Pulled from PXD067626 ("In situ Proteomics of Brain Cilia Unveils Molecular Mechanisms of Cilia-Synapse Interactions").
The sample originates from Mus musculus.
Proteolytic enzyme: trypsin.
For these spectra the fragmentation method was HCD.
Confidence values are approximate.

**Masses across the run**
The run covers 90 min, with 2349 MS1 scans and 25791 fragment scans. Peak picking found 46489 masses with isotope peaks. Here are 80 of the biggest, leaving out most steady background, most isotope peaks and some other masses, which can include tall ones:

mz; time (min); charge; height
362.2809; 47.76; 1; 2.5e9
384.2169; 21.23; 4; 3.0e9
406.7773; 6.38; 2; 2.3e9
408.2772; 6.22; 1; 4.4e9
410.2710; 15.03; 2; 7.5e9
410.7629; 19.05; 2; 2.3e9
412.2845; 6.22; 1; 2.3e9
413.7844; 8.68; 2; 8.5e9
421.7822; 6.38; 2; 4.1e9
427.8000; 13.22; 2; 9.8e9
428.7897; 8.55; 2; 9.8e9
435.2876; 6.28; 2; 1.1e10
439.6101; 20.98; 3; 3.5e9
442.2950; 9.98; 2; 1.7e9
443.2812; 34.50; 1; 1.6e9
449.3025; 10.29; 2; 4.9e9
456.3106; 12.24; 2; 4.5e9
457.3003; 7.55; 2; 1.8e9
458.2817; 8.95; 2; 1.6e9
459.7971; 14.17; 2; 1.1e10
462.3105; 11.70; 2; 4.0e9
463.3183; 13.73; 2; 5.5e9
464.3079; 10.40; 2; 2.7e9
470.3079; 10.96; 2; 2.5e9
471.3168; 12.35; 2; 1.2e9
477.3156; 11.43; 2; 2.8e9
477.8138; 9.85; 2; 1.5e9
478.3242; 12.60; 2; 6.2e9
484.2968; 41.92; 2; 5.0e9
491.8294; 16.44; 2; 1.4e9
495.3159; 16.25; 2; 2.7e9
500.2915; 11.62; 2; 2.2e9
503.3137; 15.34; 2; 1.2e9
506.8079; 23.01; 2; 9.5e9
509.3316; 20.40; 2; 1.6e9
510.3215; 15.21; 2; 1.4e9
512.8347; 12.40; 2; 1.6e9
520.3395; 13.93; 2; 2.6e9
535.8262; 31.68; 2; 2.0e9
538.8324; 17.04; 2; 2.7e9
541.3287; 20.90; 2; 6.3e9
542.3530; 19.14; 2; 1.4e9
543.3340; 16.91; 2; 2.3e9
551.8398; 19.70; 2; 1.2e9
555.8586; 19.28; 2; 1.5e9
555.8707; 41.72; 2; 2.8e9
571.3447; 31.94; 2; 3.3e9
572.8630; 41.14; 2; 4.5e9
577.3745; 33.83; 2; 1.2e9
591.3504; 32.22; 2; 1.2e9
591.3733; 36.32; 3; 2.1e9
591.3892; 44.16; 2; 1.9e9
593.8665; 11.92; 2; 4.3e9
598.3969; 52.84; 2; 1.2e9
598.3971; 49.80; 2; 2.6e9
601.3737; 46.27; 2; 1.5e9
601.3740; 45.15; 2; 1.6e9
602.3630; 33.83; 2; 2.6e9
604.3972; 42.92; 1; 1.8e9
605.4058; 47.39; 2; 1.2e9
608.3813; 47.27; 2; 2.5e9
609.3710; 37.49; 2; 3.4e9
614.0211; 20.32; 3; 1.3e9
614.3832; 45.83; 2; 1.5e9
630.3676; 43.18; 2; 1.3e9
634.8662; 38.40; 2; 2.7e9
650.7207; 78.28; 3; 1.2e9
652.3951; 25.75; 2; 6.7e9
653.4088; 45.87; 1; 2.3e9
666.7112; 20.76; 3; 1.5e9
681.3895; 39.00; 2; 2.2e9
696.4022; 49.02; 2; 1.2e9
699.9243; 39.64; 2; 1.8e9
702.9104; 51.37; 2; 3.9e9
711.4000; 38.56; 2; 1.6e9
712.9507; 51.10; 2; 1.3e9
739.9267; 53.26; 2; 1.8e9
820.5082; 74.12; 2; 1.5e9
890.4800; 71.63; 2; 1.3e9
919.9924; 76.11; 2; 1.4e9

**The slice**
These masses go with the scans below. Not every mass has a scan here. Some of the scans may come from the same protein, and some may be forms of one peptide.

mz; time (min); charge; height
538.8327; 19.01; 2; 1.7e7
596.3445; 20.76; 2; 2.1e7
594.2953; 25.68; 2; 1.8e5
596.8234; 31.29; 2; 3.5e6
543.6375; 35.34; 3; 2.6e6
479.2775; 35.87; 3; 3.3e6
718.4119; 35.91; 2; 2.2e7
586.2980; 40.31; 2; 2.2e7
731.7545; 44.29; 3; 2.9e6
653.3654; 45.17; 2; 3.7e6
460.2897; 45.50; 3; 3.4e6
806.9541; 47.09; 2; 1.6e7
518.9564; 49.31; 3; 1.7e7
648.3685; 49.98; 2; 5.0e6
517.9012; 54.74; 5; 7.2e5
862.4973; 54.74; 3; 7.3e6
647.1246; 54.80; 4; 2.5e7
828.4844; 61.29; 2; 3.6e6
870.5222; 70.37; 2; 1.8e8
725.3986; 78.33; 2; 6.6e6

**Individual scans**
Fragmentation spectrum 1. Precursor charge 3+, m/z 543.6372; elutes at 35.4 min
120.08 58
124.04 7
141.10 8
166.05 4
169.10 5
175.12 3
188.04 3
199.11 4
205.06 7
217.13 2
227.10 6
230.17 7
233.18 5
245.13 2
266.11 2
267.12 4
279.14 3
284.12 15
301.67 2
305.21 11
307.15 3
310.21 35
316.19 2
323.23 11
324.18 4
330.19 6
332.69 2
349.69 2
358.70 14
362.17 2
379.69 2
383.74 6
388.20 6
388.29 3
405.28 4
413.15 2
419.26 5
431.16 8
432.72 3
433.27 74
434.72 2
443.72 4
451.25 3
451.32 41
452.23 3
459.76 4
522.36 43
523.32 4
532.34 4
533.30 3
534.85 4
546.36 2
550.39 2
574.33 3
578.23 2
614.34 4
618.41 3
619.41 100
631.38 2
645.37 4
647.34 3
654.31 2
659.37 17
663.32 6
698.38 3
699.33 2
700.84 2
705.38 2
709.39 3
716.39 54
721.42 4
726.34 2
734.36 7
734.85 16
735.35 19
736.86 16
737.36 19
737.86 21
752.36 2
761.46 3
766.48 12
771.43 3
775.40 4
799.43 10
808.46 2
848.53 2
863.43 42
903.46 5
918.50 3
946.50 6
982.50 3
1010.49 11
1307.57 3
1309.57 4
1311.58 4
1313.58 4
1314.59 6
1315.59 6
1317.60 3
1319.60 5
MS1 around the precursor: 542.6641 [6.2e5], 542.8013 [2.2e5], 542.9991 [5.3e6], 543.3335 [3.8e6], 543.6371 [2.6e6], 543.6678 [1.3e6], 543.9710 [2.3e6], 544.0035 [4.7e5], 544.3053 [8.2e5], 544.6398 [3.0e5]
Assigned peaks: 451.32 = y1 +K[TMTpro] | 522.36 = y2 +A | 619.41 = y3 +P | 310.21 = y3 2+ | 766.48 = y4 +F | 383.74 = y4 2+ | 433.27 = b1 +[TMTpro]-Q | 659.37 = b3 +PE | 716.39 = b4 +G | 863.43 = b5 +M[Oxidation] | 1010.49 = b6 +F | 698.38 = b4-H2O | 799.43 = b5-CH4SO | 946.50 = b6-CH4SO | 405.28 = a1 | 631.38 = a3 | 982.50 = a6 | 141.10 = int(PA-CO) | 169.10 = int(PA) | 199.11 = int(PE-CO) | 205.06 = int(GM[Oxidation]) | 217.13 = int(FP-CO) | 227.10 = int(PE) | 245.13 = int(FP) | 266.11 = int(PEG-H2O) | 284.12 = int(PEG) | 431.16 = int(PEGM[Oxidation]) | 578.23 = int(PEGM[Oxidation]F) | 120.08 = Imm-F | 305.21 = tag ion
Ranked matches:
#1 [TMTpro]-QPEGM[Oxidation]FPAK[TMTpro] 0.99

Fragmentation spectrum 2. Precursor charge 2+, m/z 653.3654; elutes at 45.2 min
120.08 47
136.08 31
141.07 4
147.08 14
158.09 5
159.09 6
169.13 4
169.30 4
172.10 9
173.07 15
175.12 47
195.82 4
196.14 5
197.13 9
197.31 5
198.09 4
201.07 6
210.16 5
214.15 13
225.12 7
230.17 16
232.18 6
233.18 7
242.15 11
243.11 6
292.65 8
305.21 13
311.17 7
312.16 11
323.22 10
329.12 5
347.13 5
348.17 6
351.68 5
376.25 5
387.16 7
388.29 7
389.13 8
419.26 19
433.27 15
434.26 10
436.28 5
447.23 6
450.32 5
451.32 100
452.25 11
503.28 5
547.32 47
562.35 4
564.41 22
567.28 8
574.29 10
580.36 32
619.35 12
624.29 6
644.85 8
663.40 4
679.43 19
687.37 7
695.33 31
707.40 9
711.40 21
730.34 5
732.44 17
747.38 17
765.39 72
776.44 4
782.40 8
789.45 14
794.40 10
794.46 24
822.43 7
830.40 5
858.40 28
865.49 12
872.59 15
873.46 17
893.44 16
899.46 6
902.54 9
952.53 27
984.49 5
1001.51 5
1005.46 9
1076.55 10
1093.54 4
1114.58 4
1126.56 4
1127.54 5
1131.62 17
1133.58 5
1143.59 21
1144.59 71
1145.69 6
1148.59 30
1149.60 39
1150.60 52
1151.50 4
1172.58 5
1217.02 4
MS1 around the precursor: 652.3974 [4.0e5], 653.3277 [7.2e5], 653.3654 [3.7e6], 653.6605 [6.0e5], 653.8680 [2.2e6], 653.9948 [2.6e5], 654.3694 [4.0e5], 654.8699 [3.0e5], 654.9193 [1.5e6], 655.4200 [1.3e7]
Assigned peaks: 175.12 = y1 +R | 574.29 = y5 | 687.37 = y6 +I | 873.46 = y7 +W | 433.27 = b1 +[TMTpro]-Q | 619.35 = b2 +W | 732.44 = b3 +I | 789.45 = b4 +G | 902.54 = b5 +L | 1131.62 = b7 +ND | 158.09 = y1-NH3 | 387.16 = y3-NH3 | 1114.58 = b7-NH3 | 644.85 = precursor-NH3 2+ | 159.09 = Imm-W | 305.21 = tag ion
Ranked matches:
#1 [TMTpro]-QWIGLNDR 0.75
#2 none of these 0.25

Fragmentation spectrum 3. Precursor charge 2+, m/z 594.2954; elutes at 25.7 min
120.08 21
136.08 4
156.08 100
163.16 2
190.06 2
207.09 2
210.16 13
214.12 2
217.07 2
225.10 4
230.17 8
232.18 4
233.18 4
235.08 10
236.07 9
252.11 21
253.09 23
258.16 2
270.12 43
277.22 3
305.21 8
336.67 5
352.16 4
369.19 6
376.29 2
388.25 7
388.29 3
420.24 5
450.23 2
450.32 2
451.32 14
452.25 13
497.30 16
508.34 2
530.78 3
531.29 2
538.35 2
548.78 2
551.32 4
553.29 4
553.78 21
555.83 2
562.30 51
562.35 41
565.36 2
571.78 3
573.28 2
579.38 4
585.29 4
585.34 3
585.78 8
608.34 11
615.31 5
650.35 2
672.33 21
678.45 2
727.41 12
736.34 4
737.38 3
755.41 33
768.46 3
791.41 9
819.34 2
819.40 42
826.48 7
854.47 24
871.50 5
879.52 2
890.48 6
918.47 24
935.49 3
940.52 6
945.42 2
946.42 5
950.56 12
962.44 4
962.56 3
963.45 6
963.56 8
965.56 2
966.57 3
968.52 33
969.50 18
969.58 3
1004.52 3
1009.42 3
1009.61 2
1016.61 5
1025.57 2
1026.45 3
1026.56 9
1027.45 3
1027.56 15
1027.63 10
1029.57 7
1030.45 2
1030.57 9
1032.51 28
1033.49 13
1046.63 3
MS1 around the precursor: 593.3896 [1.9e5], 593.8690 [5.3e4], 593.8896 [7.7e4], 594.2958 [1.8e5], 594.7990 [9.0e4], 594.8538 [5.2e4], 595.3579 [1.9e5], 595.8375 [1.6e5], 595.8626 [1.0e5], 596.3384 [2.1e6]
Assigned peaks: 156.08 = y1 +H | 270.12 = y2 +N | 369.19 = y3 +V | 573.28 = y5 +GF | 736.34 = y6 +Y | 452.25 = b1 +[TMTpro]-M[Oxidation] | 615.31 = b2 +Y | 672.33 = b3 +G | 819.40 = b4 +F | 918.47 = b5 +V | 1032.51 = b6 +N | 252.11 = y2-H2O | 253.09 = y2-NH3 | 352.16 = y3-NH3 | 551.32 = b2-CH4SO | 608.34 = b3-CH4SO | 755.41 = b4-CH4SO | 854.47 = b5-CH4SO | 968.52 = b6-CH4SO | 791.41 = a4 | 890.48 = a5 | 1004.52 = a6 | 562.30 = precursor-CH4SO 2+ | 585.29 = precursor-H2O 2+ | 585.78 = precursor-NH3 2+ | 120.08 = Imm-F | 136.08 = Imm-Y | 305.21 = tag ion
Ranked matches:
#1 [TMTpro]-M[Oxidation]YGFVNH 0.99

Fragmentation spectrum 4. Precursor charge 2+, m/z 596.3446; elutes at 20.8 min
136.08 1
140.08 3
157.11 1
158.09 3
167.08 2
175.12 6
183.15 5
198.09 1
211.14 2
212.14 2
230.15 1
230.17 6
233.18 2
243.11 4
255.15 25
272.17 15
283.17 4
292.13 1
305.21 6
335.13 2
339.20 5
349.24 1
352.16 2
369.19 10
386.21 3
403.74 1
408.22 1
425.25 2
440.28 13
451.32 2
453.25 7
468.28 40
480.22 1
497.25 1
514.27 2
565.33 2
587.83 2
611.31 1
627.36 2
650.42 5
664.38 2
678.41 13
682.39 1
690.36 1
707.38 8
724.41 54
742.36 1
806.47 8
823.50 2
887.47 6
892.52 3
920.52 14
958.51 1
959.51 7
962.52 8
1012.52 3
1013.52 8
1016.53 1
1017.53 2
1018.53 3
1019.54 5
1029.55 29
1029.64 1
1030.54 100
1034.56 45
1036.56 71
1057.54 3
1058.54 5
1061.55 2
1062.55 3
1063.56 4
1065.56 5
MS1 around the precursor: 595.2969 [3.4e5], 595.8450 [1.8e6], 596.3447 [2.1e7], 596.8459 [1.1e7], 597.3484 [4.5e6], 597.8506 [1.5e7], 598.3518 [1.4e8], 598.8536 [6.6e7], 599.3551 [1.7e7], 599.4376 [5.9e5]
Assigned peaks: 175.12 = y1 +R | 272.17 = y2 +P | 386.21 = y3 +N | 514.27 = y4 +Q | 627.36 = y5 +I | 724.41 = y6 +P | 468.28 = b1 +[TMTpro]-Y | 565.33 = b2 +P | 678.41 = b3 +I | 806.47 = b4 +Q | 920.52 = b5 +N | 157.11 = y1-H2O | 158.09 = y1-NH3 | 255.15 = y2-NH3 | 369.19 = y3-NH3 | 497.25 = y4-NH3 | 707.38 = y6-NH3 | 440.28 = a1 | 650.42 = a3 | 892.52 = a5 | 587.83 = precursor-NH3 2+ | 339.20 = int(PIQ) | 453.25 = int(PIQN) | 136.08 = Imm-Y | 305.21 = tag ion
Ranked matches:
#1 [TMTpro]-YPIQNPR 0.99

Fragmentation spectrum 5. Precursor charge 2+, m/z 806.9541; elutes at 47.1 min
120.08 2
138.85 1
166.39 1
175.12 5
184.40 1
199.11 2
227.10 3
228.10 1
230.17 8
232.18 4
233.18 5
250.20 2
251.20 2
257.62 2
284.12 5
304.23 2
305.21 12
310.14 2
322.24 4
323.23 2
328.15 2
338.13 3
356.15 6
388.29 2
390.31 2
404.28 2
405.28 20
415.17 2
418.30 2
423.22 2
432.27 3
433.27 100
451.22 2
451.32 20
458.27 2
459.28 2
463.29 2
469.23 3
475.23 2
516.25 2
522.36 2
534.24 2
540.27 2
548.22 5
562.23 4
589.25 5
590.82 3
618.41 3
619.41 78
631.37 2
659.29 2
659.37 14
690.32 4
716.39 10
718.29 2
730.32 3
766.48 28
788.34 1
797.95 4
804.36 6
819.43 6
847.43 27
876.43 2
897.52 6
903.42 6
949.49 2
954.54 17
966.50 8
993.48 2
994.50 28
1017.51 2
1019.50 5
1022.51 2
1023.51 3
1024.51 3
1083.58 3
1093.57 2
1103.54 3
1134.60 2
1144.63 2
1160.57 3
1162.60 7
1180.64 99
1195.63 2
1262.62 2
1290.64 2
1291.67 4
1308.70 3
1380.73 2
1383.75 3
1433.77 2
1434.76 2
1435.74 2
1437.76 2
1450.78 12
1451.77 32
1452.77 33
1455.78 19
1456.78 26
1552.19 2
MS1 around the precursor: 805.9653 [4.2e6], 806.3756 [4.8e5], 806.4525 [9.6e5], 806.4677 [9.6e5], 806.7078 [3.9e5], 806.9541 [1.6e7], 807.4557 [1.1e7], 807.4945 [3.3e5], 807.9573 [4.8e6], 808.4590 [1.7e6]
Against scan 1, this peptide measures about 16.00 Da lighter. The peaks in common include scan 1's b1, b3, b4, y1, y2, y3 and y4. Moved by the same mass: scan 1's b5 to 847.43, b6 to 994.50.
Assigned peaks: 451.32 = y1 +K[TMTpro] | 522.36 = y2 +A | 619.41 = y3 +P | 766.48 = y4 +F | 897.52 = y5 +M | 954.54 = y6 +G | 1083.58 = y7 +E | 1180.64 = y8 +P | 590.82 = y8 2+ | 433.27 = b1 +[TMTpro]-Q | 659.37 = b3 +PE | 716.39 = b4 +G | 847.43 = b5 +M | 994.50 = b6 +F | 1162.60 = b8 +PA | 405.28 = a1 | 631.37 = a3 | 819.43 = a5 | 966.50 = a6 | 1134.60 = a8 | 797.95 = precursor-H2O 2+ | 199.11 = int(PE-CO) | 227.10 = int(PE) | 284.12 = int(PEG) | 415.17 = int(PEGM) | 562.23 = int(PEGMF) | 659.29 = int(PEGMFP) | 120.08 = Imm-F | 305.21 = tag ion
Ranked matches:
#1 [TMTpro]-QPEGMFPAK[TMTpro] 0.99

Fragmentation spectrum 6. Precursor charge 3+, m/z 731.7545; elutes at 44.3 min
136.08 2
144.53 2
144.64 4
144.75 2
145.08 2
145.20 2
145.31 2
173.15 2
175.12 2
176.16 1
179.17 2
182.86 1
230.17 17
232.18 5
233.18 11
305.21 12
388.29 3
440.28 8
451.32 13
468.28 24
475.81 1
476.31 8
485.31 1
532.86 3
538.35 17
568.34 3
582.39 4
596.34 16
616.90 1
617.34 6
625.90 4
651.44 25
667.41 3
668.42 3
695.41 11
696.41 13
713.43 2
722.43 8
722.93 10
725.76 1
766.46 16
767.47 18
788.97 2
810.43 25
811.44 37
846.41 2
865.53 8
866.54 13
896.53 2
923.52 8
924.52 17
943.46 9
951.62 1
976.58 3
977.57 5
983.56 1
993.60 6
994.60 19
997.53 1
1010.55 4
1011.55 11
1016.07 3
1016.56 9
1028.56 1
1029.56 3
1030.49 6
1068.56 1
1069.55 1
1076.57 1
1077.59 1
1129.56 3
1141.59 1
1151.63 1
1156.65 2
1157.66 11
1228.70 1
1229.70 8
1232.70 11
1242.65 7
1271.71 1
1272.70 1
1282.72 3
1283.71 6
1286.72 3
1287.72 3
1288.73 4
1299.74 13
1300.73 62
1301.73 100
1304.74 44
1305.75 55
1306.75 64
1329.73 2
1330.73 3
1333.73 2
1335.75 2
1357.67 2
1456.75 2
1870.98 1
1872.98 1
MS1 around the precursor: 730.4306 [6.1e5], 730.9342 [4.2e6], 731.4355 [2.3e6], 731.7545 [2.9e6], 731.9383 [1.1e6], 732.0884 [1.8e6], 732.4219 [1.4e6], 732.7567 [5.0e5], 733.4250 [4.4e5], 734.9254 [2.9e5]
Assigned peaks: 175.12 = y1 +R | 617.34 = y6 | 846.41 = y9 +GGD | 943.46 = y10 +P | 1030.49 = y11 +S | 1129.56 = y12 +V | 1242.65 = y13 +I | 1357.67 = y14 +D | 1456.75 = y15 +V | 951.62 = b3 +[TMTpro]-K[TMTpro]VD | 476.31 = b3 2+ | 532.86 = b4 2+ +I | 582.39 = b5 2+ +V | 625.90 = b6 2+ +S | 788.97 = b10 2+ | 616.90 = b6-H2O 2+ | 722.93 = b9-NH3 2+ | 725.76 = precursor-H2O 3+ | 305.21 = tag ion
Ranked matches:
#1 [TMTpro]-K[TMTpro]VDIVSPGGDNAGSLR 0.90

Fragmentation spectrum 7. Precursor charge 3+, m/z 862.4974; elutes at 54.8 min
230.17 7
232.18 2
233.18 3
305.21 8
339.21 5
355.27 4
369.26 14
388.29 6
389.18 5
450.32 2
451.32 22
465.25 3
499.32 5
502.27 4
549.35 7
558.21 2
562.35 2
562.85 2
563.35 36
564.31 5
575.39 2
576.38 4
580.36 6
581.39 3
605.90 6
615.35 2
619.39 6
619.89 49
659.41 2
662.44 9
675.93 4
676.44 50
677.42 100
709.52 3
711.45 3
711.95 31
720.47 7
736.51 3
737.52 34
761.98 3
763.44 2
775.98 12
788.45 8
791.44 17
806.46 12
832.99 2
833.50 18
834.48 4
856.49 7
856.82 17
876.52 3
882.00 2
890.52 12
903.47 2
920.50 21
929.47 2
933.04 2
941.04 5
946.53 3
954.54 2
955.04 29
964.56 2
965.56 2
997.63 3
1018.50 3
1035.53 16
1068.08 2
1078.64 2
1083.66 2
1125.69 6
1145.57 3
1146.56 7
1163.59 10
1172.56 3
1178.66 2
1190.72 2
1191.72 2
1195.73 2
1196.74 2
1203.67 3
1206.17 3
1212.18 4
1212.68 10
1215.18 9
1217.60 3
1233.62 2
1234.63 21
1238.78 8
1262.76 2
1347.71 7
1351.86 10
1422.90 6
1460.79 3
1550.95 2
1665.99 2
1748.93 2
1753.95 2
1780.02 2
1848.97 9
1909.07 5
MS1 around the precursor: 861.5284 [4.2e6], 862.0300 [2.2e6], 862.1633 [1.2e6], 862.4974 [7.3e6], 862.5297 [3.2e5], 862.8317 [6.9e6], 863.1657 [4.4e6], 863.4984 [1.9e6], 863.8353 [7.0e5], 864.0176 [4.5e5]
Assigned peaks: 451.32 = y1 +K[TMTpro] | 580.36 = y2 +E | 677.42 = y3 +P | 339.21 = y3 2+ | 806.46 = y4 +E | 920.50 = y5 +N | 1035.53 = y6 +D | 1163.59 = y7 +Q | 1234.63 = y8 +A | 1347.71 = y9 +I | 1460.79 = y10 +L | 1848.97 = y13 +PYQ | 737.52 = b1 +[TMTpro]-K[TMTpro] | 369.26 = b1 2+ | 997.63 = b3 +PY | 499.32 = b3 2+ | 1125.69 = b4 +Q | 563.35 = b4 2+ | 1238.78 = b5 +L | 619.89 = b5 2+ | 1351.86 = b6 +I | 676.44 = b6 2+ | 1422.90 = b7 +A | 711.95 = b7 2+ | 1550.95 = b8 +Q | 775.98 = b8 2+ | 1665.99 = b9 +D | 833.50 = b9 2+ | 1780.02 = b10 +N | 890.52 = b10 2+ | 1909.07 = b11 +E | 955.04 = b11 2+ | 1068.08 = b13 2+ +PE | 562.35 = y2-H2O | 659.41 = y3-H2O | 788.45 = y4-H2O | 903.47 = y5-NH3 | 1018.50 = y6-NH3 | 1145.57 = y7-H2O | 1146.56 = y7-NH3 | 1217.60 = y8-NH3 | 882.00 = b10-NH3 2+ | 946.53 = b11-NH3 2+ | 709.52 = a1 | 856.49 = precursor-H2O 3+ | 856.82 = precursor-NH3 3+ | 389.18 = int(PYQ) | 502.27 = int(PYQL) | 615.35 = int(PYQLI) | 305.21 = tag ion
Ranked matches:
#1 [TMTpro]-K[TMTpro]PYQLIAQDNEPEK[TMTpro] 0.90

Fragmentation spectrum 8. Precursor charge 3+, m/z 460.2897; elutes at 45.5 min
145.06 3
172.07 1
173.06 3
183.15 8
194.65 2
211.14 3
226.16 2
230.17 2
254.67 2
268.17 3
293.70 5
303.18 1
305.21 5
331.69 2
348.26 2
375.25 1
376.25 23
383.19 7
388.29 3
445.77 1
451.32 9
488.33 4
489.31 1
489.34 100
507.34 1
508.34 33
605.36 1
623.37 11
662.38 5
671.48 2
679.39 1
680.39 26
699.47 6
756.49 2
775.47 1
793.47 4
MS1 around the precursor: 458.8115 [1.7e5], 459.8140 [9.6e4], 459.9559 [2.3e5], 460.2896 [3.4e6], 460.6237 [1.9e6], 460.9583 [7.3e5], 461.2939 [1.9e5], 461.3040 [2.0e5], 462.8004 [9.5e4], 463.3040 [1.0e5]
Assigned peaks: 451.32 = y1 +K[TMTpro] | 226.16 = y1 2+ | 508.34 = y2 +G | 254.67 = y2 2+ | 793.47 = y5 +STP | 445.77 = y6 2+ +P | 489.34 = b2 +[TMTpro]-LA | 775.47 = y5-H2O | 383.19 = int(PSTP) | 305.21 = tag ion
Ranked matches:
#1 [TMTpro]-LAPSTPGK[TMTpro] 0.85
#2 none of these 0.15

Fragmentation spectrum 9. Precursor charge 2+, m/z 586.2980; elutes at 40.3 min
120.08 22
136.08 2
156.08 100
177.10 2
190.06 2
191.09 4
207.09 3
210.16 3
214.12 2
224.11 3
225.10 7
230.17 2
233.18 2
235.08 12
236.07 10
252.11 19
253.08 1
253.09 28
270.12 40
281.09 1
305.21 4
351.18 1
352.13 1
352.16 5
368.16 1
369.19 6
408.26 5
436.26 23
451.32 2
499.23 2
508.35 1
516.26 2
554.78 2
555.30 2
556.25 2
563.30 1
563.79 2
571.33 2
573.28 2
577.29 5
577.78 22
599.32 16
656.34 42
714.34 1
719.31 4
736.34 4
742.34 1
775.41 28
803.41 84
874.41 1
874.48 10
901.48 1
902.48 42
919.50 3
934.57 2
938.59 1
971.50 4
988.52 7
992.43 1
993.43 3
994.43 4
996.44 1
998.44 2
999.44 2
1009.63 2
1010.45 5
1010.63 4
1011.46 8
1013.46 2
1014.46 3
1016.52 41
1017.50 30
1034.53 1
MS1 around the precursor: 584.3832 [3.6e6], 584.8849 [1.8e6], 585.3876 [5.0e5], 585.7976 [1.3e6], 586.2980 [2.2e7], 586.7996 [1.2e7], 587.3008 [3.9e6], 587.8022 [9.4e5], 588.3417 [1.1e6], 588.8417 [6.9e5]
Against scan 3, this peptide measures about 15.99 Da lighter. Recurring here: that scan's y1, y2, y3, y5 and y6. Shifted by that mass: that scan's b1 to 436.26, b2 to 599.32, b3 to 656.34, b4 to 803.41, b5 to 902.48.
Assigned peaks: 156.08 = y1 +H | 270.12 = y2 +N | 369.19 = y3 +V | 516.26 = y4 +F | 573.28 = y5 +G | 736.34 = y6 +Y | 436.26 = b1 +[TMTpro]-M | 599.32 = b2 +Y | 656.34 = b3 +G | 803.41 = b4 +F | 902.48 = b5 +V | 1016.52 = b6 +N | 252.11 = y2-H2O | 253.09 = y2-NH3 | 351.18 = y3-H2O | 352.16 = y3-NH3 | 499.23 = y4-NH3 | 556.25 = y5-NH3 | 719.31 = y6-NH3 | 408.26 = a1 | 571.33 = a2 | 775.41 = a4 | 874.48 = a5 | 988.52 = a6 | 577.29 = precursor-H2O 2+ | 577.78 = precursor-NH3 2+ | 214.12 = int(VN) | 368.16 = int(YGF) | 120.08 = Imm-F | 136.08 = Imm-Y | 305.21 = tag ion
Ranked matches:
#1 [TMTpro]-MYGFVNH 0.99

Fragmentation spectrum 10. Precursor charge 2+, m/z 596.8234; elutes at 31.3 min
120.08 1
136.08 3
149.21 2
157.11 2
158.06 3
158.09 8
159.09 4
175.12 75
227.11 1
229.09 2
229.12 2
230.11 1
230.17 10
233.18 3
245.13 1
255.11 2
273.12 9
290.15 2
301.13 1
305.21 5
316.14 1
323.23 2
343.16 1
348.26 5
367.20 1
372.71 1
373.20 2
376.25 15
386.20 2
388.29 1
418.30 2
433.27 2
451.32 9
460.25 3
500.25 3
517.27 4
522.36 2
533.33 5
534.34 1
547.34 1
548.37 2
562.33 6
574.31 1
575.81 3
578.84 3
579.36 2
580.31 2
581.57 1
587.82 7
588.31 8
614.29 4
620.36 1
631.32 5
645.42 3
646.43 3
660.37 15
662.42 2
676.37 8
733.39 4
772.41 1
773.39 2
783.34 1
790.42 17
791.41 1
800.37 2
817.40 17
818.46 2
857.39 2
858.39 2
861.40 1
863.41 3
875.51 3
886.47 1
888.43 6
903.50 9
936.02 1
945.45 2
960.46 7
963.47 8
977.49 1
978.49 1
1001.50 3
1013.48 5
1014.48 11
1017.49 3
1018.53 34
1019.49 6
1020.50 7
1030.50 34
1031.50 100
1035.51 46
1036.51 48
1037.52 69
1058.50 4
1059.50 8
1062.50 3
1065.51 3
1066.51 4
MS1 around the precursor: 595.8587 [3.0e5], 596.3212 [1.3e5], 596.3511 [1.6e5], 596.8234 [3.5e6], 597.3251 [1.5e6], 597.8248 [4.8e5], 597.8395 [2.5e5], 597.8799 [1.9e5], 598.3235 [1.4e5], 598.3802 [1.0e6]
Assigned peaks: 175.12 = y1 +R | 290.15 = y2 +D | 460.25 = y4 +GL | 517.27 = y5 +G | 631.32 = y6 +N | 817.40 = y7 +W | 376.25 = b1 +[TMTpro]-A | 562.33 = b2 +W | 676.37 = b3 +N | 733.39 = b4 +G | 790.42 = b5 +G | 903.50 = b6 +L | 1018.53 = b7 +D | 157.11 = y1-H2O | 158.09 = y1-NH3 | 273.12 = y2-NH3 | 386.20 = y3-NH3 | 500.25 = y5-NH3 | 614.29 = y6-NH3 | 800.37 = y7-NH3 | 772.41 = b5-H2O | 773.39 = b5-NH3 | 886.47 = b6-NH3 | 1001.50 = b7-NH3 | 348.26 = a1 | 534.34 = a2 | 875.51 = a6 | 587.82 = precursor-H2O 2+ | 588.31 = precursor-NH3 2+ | 229.09 = int(NGG) | 343.16 = int(GGLD) | 159.09 = Imm-W | 305.21 = tag ion
Ranked matches:
#1 [TMTpro]-AWNGGLDR 0.99

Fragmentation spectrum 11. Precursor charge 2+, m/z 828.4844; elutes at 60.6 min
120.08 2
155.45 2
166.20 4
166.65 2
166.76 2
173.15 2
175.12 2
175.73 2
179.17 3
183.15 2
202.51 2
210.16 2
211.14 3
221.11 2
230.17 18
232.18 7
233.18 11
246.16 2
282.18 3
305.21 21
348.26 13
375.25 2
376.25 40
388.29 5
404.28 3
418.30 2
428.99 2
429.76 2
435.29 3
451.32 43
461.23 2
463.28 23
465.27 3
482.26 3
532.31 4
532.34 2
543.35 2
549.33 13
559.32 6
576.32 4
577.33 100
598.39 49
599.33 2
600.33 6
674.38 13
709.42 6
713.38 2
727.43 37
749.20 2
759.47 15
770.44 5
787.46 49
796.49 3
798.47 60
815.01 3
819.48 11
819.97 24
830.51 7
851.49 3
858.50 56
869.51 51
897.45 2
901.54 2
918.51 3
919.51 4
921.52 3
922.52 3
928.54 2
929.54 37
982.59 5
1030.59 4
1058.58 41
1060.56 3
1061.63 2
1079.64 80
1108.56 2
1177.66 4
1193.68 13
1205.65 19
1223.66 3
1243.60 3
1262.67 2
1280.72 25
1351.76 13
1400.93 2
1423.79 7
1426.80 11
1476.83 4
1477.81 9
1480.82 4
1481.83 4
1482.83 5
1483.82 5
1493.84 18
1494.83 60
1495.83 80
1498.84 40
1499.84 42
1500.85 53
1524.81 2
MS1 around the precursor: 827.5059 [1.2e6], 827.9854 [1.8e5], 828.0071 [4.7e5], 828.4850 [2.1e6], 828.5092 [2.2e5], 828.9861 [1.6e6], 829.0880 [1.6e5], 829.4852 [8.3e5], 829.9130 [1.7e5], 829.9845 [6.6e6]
Assigned peaks: 451.32 = y1 +K[TMTpro] | 598.39 = y2 +F | 727.43 = y3 +E | 798.47 = y4 +A | 869.51 = y5 +A | 982.59 = y6 +L | 1079.64 = y7 +P | 1193.68 = y8 +N | 1280.72 = y9 +S | 376.25 = b1 +[TMTpro]-A | 463.28 = b2 +S | 577.33 = b3 +N | 674.38 = b4 +P | 787.46 = b5 +L | 858.50 = b6 +A | 929.54 = b7 +A | 1058.58 = b8 +E | 1205.65 = b9 +F | 709.42 = y3-H2O | 851.49 = y5-H2O | 1061.63 = y7-H2O | 559.32 = b3-H2O | 770.44 = b5-NH3 | 348.26 = a1 | 435.29 = a2 | 549.33 = a3 | 759.47 = a5 | 830.51 = a6 | 901.54 = a7 | 1030.59 = a8 | 1177.66 = a9 | 819.48 = precursor-H2O 2+ | 819.97 = precursor-NH3 2+ | 183.15 = int(PL-CO) | 211.14 = int(PL) | 282.18 = int(PLA) | 482.26 = int(PLAAE) | 120.08 = Imm-F | 305.21 = tag ion
Ranked matches:
#1 [TMTpro]-ASNPLAAEFK[TMTpro] 0.99

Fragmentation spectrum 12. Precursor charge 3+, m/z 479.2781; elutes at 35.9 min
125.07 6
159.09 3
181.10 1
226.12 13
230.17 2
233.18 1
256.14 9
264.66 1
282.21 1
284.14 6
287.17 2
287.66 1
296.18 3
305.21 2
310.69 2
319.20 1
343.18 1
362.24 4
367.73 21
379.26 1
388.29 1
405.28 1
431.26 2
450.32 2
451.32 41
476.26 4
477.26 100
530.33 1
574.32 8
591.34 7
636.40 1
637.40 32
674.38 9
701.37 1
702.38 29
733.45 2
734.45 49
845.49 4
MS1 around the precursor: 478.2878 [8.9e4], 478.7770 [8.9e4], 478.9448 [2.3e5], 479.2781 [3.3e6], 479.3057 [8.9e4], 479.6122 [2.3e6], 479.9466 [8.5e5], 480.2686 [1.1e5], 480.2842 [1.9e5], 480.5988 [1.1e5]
Assigned peaks: 451.32 = y1 +K[TMTpro] | 637.40 = y2 +W | 319.20 = y2 2+ | 734.45 = y3 +P | 367.73 = y3 2+ | 362.24 = b1 +[TMTpro]-G | 477.26 = b2 +D | 574.32 = b3 +P | 702.38 = b4 +Q | 310.69 = y2-NH3 2+ | 845.49 = y4-NH3 | 674.38 = a4 | 226.12 = int(PQ) | 256.14 = int(PW-CO) | 284.14 = int(PW) | 159.09 = Imm-W | 305.21 = tag ion
Ranked matches:
#1 [TMTpro]-GDPQPWK[TMTpro] 0.99

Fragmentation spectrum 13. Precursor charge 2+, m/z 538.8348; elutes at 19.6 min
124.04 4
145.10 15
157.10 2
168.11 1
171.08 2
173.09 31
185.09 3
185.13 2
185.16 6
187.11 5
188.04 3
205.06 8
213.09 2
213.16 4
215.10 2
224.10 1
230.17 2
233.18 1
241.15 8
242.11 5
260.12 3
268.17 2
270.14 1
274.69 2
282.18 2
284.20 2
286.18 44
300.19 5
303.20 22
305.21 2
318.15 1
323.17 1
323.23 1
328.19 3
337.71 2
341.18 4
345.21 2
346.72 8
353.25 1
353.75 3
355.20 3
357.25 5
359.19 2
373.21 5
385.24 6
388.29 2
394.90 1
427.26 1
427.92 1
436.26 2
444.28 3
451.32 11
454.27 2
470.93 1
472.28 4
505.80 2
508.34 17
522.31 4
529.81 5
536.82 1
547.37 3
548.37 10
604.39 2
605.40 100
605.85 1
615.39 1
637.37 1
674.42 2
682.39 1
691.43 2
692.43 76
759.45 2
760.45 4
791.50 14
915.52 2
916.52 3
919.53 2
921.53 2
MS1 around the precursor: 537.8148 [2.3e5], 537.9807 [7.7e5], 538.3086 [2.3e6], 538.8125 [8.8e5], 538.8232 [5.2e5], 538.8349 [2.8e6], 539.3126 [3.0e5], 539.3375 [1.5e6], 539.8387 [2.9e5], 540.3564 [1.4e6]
Assigned peaks: 451.32 = y1 +K[TMTpro] | 508.34 = y2 +G | 605.40 = y3 +P | 692.43 = y4 +S | 346.72 = y4 2+ | 791.50 = y5 +V | 173.09 = b2 +TA | 286.18 = b3 +L | 385.24 = b4 +V | 472.28 = b5 +S | 674.42 = y4-H2O | 337.71 = y4-H2O 2+ | 444.28 = y6-NH3 2+ | 268.17 = b3-H2O | 454.27 = b5-H2O | 145.10 = a2 | 357.25 = a4 | 157.10 = int(SP-CO) | 185.09 = int(SP) | 185.13 = int(AL) | 185.16 = int(LV-CO) | 187.11 = int(VS) | 213.16 = int(LV) | 224.10 = int(SPG-H2O) | 242.11 = int(SPG) | 282.18 = int(LVS-H2O) | 284.20 = int(ALV) | 300.19 = int(LVS) | 341.18 = int(VSPG) | 305.21 = tag ion
Ranked matches:
#1 TALVSPGK[TMTpro] 0.99

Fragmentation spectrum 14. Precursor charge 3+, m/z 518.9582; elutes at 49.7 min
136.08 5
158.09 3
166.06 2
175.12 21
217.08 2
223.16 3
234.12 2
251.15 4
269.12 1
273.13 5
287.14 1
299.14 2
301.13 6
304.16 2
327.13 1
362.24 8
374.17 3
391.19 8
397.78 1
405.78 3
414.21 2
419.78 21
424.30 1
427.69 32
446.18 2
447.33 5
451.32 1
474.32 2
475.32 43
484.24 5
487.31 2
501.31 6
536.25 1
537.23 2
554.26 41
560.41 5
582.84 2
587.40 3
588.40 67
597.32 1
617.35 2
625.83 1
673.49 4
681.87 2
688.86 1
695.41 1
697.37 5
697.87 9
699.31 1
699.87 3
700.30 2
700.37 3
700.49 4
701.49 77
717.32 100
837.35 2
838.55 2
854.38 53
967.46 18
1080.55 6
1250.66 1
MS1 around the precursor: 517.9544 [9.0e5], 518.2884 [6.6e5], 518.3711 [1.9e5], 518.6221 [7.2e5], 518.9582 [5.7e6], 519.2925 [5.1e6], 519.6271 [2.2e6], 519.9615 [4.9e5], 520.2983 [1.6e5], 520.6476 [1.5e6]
Assigned peaks: 175.12 = y1 +R | 304.16 = y2 +E | 391.19 = y3 +S | 554.26 = y4 +Y | 717.32 = y5 +Y | 854.38 = y6 +H | 427.69 = y6 2+ | 967.46 = y7 +L | 484.24 = y7 2+ | 1080.55 = y8 +I | 597.32 = y9 2+ +L | 362.24 = b1 +[TMTpro]-G | 475.32 = b2 +L | 588.40 = b3 +I | 701.49 = b4 +L | 838.55 = b5 +H | 419.78 = b5 2+ | 501.31 = b6 2+ +Y | 582.84 = b7 2+ +Y | 158.09 = y1-NH3 | 287.14 = y2-NH3 | 374.17 = y3-NH3 | 536.25 = y4-H2O | 537.23 = y4-NH3 | 699.31 = y5-H2O | 700.30 = y5-NH3 | 837.35 = y6-NH3 | 617.35 = b8-H2O 2+ | 681.87 = b9-H2O 2+ | 447.33 = a2 | 560.41 = a3 | 673.49 = a4 | 217.08 = int(SE) | 223.16 = int(LH-CO) | 251.15 = int(LH) | 273.13 = int(HY-CO) | 299.14 = int(YY-CO) | 301.13 = int(HY) | 327.13 = int(YY) | 414.21 = int(LHY) | 136.08 = Imm-Y
Ranked matches:
#1 [TMTpro]-GLILHYYSER 0.99

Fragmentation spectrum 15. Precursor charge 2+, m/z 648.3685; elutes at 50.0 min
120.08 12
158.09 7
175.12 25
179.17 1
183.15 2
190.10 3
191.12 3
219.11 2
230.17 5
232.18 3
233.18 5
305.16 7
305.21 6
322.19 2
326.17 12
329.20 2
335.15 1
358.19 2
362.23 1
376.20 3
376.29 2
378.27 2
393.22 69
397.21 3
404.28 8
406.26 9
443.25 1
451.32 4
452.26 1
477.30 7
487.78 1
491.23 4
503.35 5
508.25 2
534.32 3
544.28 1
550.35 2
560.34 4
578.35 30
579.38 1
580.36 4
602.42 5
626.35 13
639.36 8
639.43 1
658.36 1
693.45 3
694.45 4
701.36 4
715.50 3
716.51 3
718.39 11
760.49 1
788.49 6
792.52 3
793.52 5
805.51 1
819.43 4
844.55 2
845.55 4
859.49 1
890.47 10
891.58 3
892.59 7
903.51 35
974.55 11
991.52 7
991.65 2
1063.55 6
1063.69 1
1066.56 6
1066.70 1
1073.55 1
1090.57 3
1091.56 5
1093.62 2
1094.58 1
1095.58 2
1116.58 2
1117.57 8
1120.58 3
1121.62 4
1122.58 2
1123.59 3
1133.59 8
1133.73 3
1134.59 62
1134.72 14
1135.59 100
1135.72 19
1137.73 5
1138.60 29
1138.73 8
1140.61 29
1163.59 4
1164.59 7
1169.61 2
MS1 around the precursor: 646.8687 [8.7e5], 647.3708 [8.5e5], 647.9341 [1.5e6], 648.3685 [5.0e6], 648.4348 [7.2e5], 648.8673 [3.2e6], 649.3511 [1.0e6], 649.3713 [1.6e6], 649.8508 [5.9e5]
Assigned peaks: 175.12 = y1 +R | 322.19 = y2 +F | 393.22 = y3 +A | 508.25 = y4 +D | 718.39 = y6 +PL | 819.43 = y7 +T | 890.47 = y8 +A | 406.26 = b1 +[TMTpro]-T | 477.30 = b2 +A | 578.35 = b3 +T | 788.49 = b5 +PL | 903.51 = b6 +D | 974.55 = b7 +A | 1121.62 = b8 +F | 158.09 = y1-NH3 | 305.16 = y2-NH3 | 376.20 = y3-NH3 | 491.23 = y4-NH3 | 701.36 = y6-NH3 | 560.34 = b3-H2O | 378.27 = a1 | 550.35 = a3 | 760.49 = a5 | 1093.62 = a8 | 639.36 = precursor-H2O 2+ | 326.17 = int(PLD) | 397.21 = int(PLDA) | 544.28 = int(PLDAF) | 120.08 = Imm-F | 305.21 = tag ion
Ranked matches:
#1 [TMTpro]-TATPLDAFR 0.99

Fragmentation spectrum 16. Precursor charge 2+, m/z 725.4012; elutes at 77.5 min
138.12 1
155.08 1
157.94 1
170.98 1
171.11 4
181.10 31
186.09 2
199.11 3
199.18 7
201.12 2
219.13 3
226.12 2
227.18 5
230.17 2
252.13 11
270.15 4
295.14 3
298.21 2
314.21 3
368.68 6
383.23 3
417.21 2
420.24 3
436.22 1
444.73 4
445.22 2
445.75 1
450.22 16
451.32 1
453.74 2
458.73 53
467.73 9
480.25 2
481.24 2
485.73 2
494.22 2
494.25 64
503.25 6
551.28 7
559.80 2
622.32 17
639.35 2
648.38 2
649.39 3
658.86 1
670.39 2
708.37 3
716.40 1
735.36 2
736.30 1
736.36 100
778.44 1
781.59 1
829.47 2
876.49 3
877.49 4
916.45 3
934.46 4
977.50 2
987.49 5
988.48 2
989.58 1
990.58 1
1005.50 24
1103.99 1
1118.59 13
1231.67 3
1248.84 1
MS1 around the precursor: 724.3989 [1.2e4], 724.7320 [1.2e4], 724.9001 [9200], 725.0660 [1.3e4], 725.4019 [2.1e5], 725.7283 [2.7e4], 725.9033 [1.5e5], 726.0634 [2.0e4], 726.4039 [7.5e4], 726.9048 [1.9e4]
Assigned peaks: 219.13 = y2 +LS | 420.24 = b1 +[TMTpro]-D | 551.28 = b2 +M | 622.32 = b3 +A | 736.36 = b4 +N | 934.46 = b6 +PT | 1005.50 = b7 +A | 1118.59 = b8 +L | 1231.67 = b9 +L | 201.12 = y2-H2O | 314.21 = y3-H2O | 916.45 = b6-H2O | 987.49 = b7-H2O | 988.48 = b7-NH3 | 708.37 = a4 | 977.50 = a7 | 716.40 = precursor-H2O 2+ | 252.13 = int(PTA-H2O) | 270.15 = int(PTA) | 298.21 = int(ALL) | 383.23 = int(PTAL)
Ranked matches:
#1 [TMTpro]-DMANPTALLLS 0.99

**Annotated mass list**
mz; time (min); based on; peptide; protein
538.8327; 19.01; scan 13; TALVSPGK[TMTpro]; Gprin1
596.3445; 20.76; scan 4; [TMTpro]-YPIQNPR; Bcan
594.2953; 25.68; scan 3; [TMTpro]-M[Oxidation]YGFVNH; Gucy1b1
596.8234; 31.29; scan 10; [TMTpro]-AWNGGLDR; Bcan
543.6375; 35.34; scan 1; [TMTpro]-QPEGM[Oxidation]FPAK[TMTpro]; Gprin1
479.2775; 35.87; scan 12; [TMTpro]-GDPQPWK[TMTpro]; Gprin1
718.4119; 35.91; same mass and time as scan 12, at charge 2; [TMTpro]-GDPQPWK[TMTpro]; Gprin1
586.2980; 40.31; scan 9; [TMTpro]-MYGFVNH; Gucy1b1
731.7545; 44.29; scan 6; [TMTpro]-K[TMTpro]VDIVSPGGDNAGSLR; Gprin1
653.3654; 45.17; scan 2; [TMTpro]-QWIGLNDR (uncertain); Bcan (or a close relative), if the peptide is right
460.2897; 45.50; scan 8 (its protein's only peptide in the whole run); [TMTpro]-LAPSTPGK[TMTpro]; Epb41l1 (rests on one peptide)
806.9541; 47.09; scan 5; [TMTpro]-QPEGMFPAK[TMTpro]; Gprin1
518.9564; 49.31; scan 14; [TMTpro]-GLILHYYSER; Gucy1b1
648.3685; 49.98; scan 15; [TMTpro]-TATPLDAFR; Gfod1
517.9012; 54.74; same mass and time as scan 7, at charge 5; [TMTpro]-K[TMTpro]PYQLIAQDNEPEK[TMTpro]; Slc1a3
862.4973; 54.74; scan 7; [TMTpro]-K[TMTpro]PYQLIAQDNEPEK[TMTpro]; Slc1a3
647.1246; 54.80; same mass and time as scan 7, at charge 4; [TMTpro]-K[TMTpro]PYQLIAQDNEPEK[TMTpro]; Slc1a3
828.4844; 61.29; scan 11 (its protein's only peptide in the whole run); [TMTpro]-ASNPLAAEFK[TMTpro]; Arhgef11 (rests on one peptide)
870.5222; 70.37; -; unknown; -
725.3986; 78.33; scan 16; [TMTpro]-DMANPTALLLS; Idh3a

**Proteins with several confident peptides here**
- Scans 1, 5, 6, 12 and 13: 4 peptides of G protein-regulated inducer of neurite outgrowth 1 (Gprin1, Q3UNH4). These scans cover residues 177-192, 334-342, 459-465 and 515-522 of its 932 residues.
- Scans 3, 9 and 14: 2 peptides of Guanylate cyclase soluble subunit beta-1 (Gucy1b1, O54865). These scans cover residues 1-7 and 130-139 of its 620 residues.
- Scans 4 and 10: 2 peptides of Brevican core protein (Bcan, Q61361). These scans cover residues 214-220 and 292-299 of its 883 residues. Scan 2 may belong here too.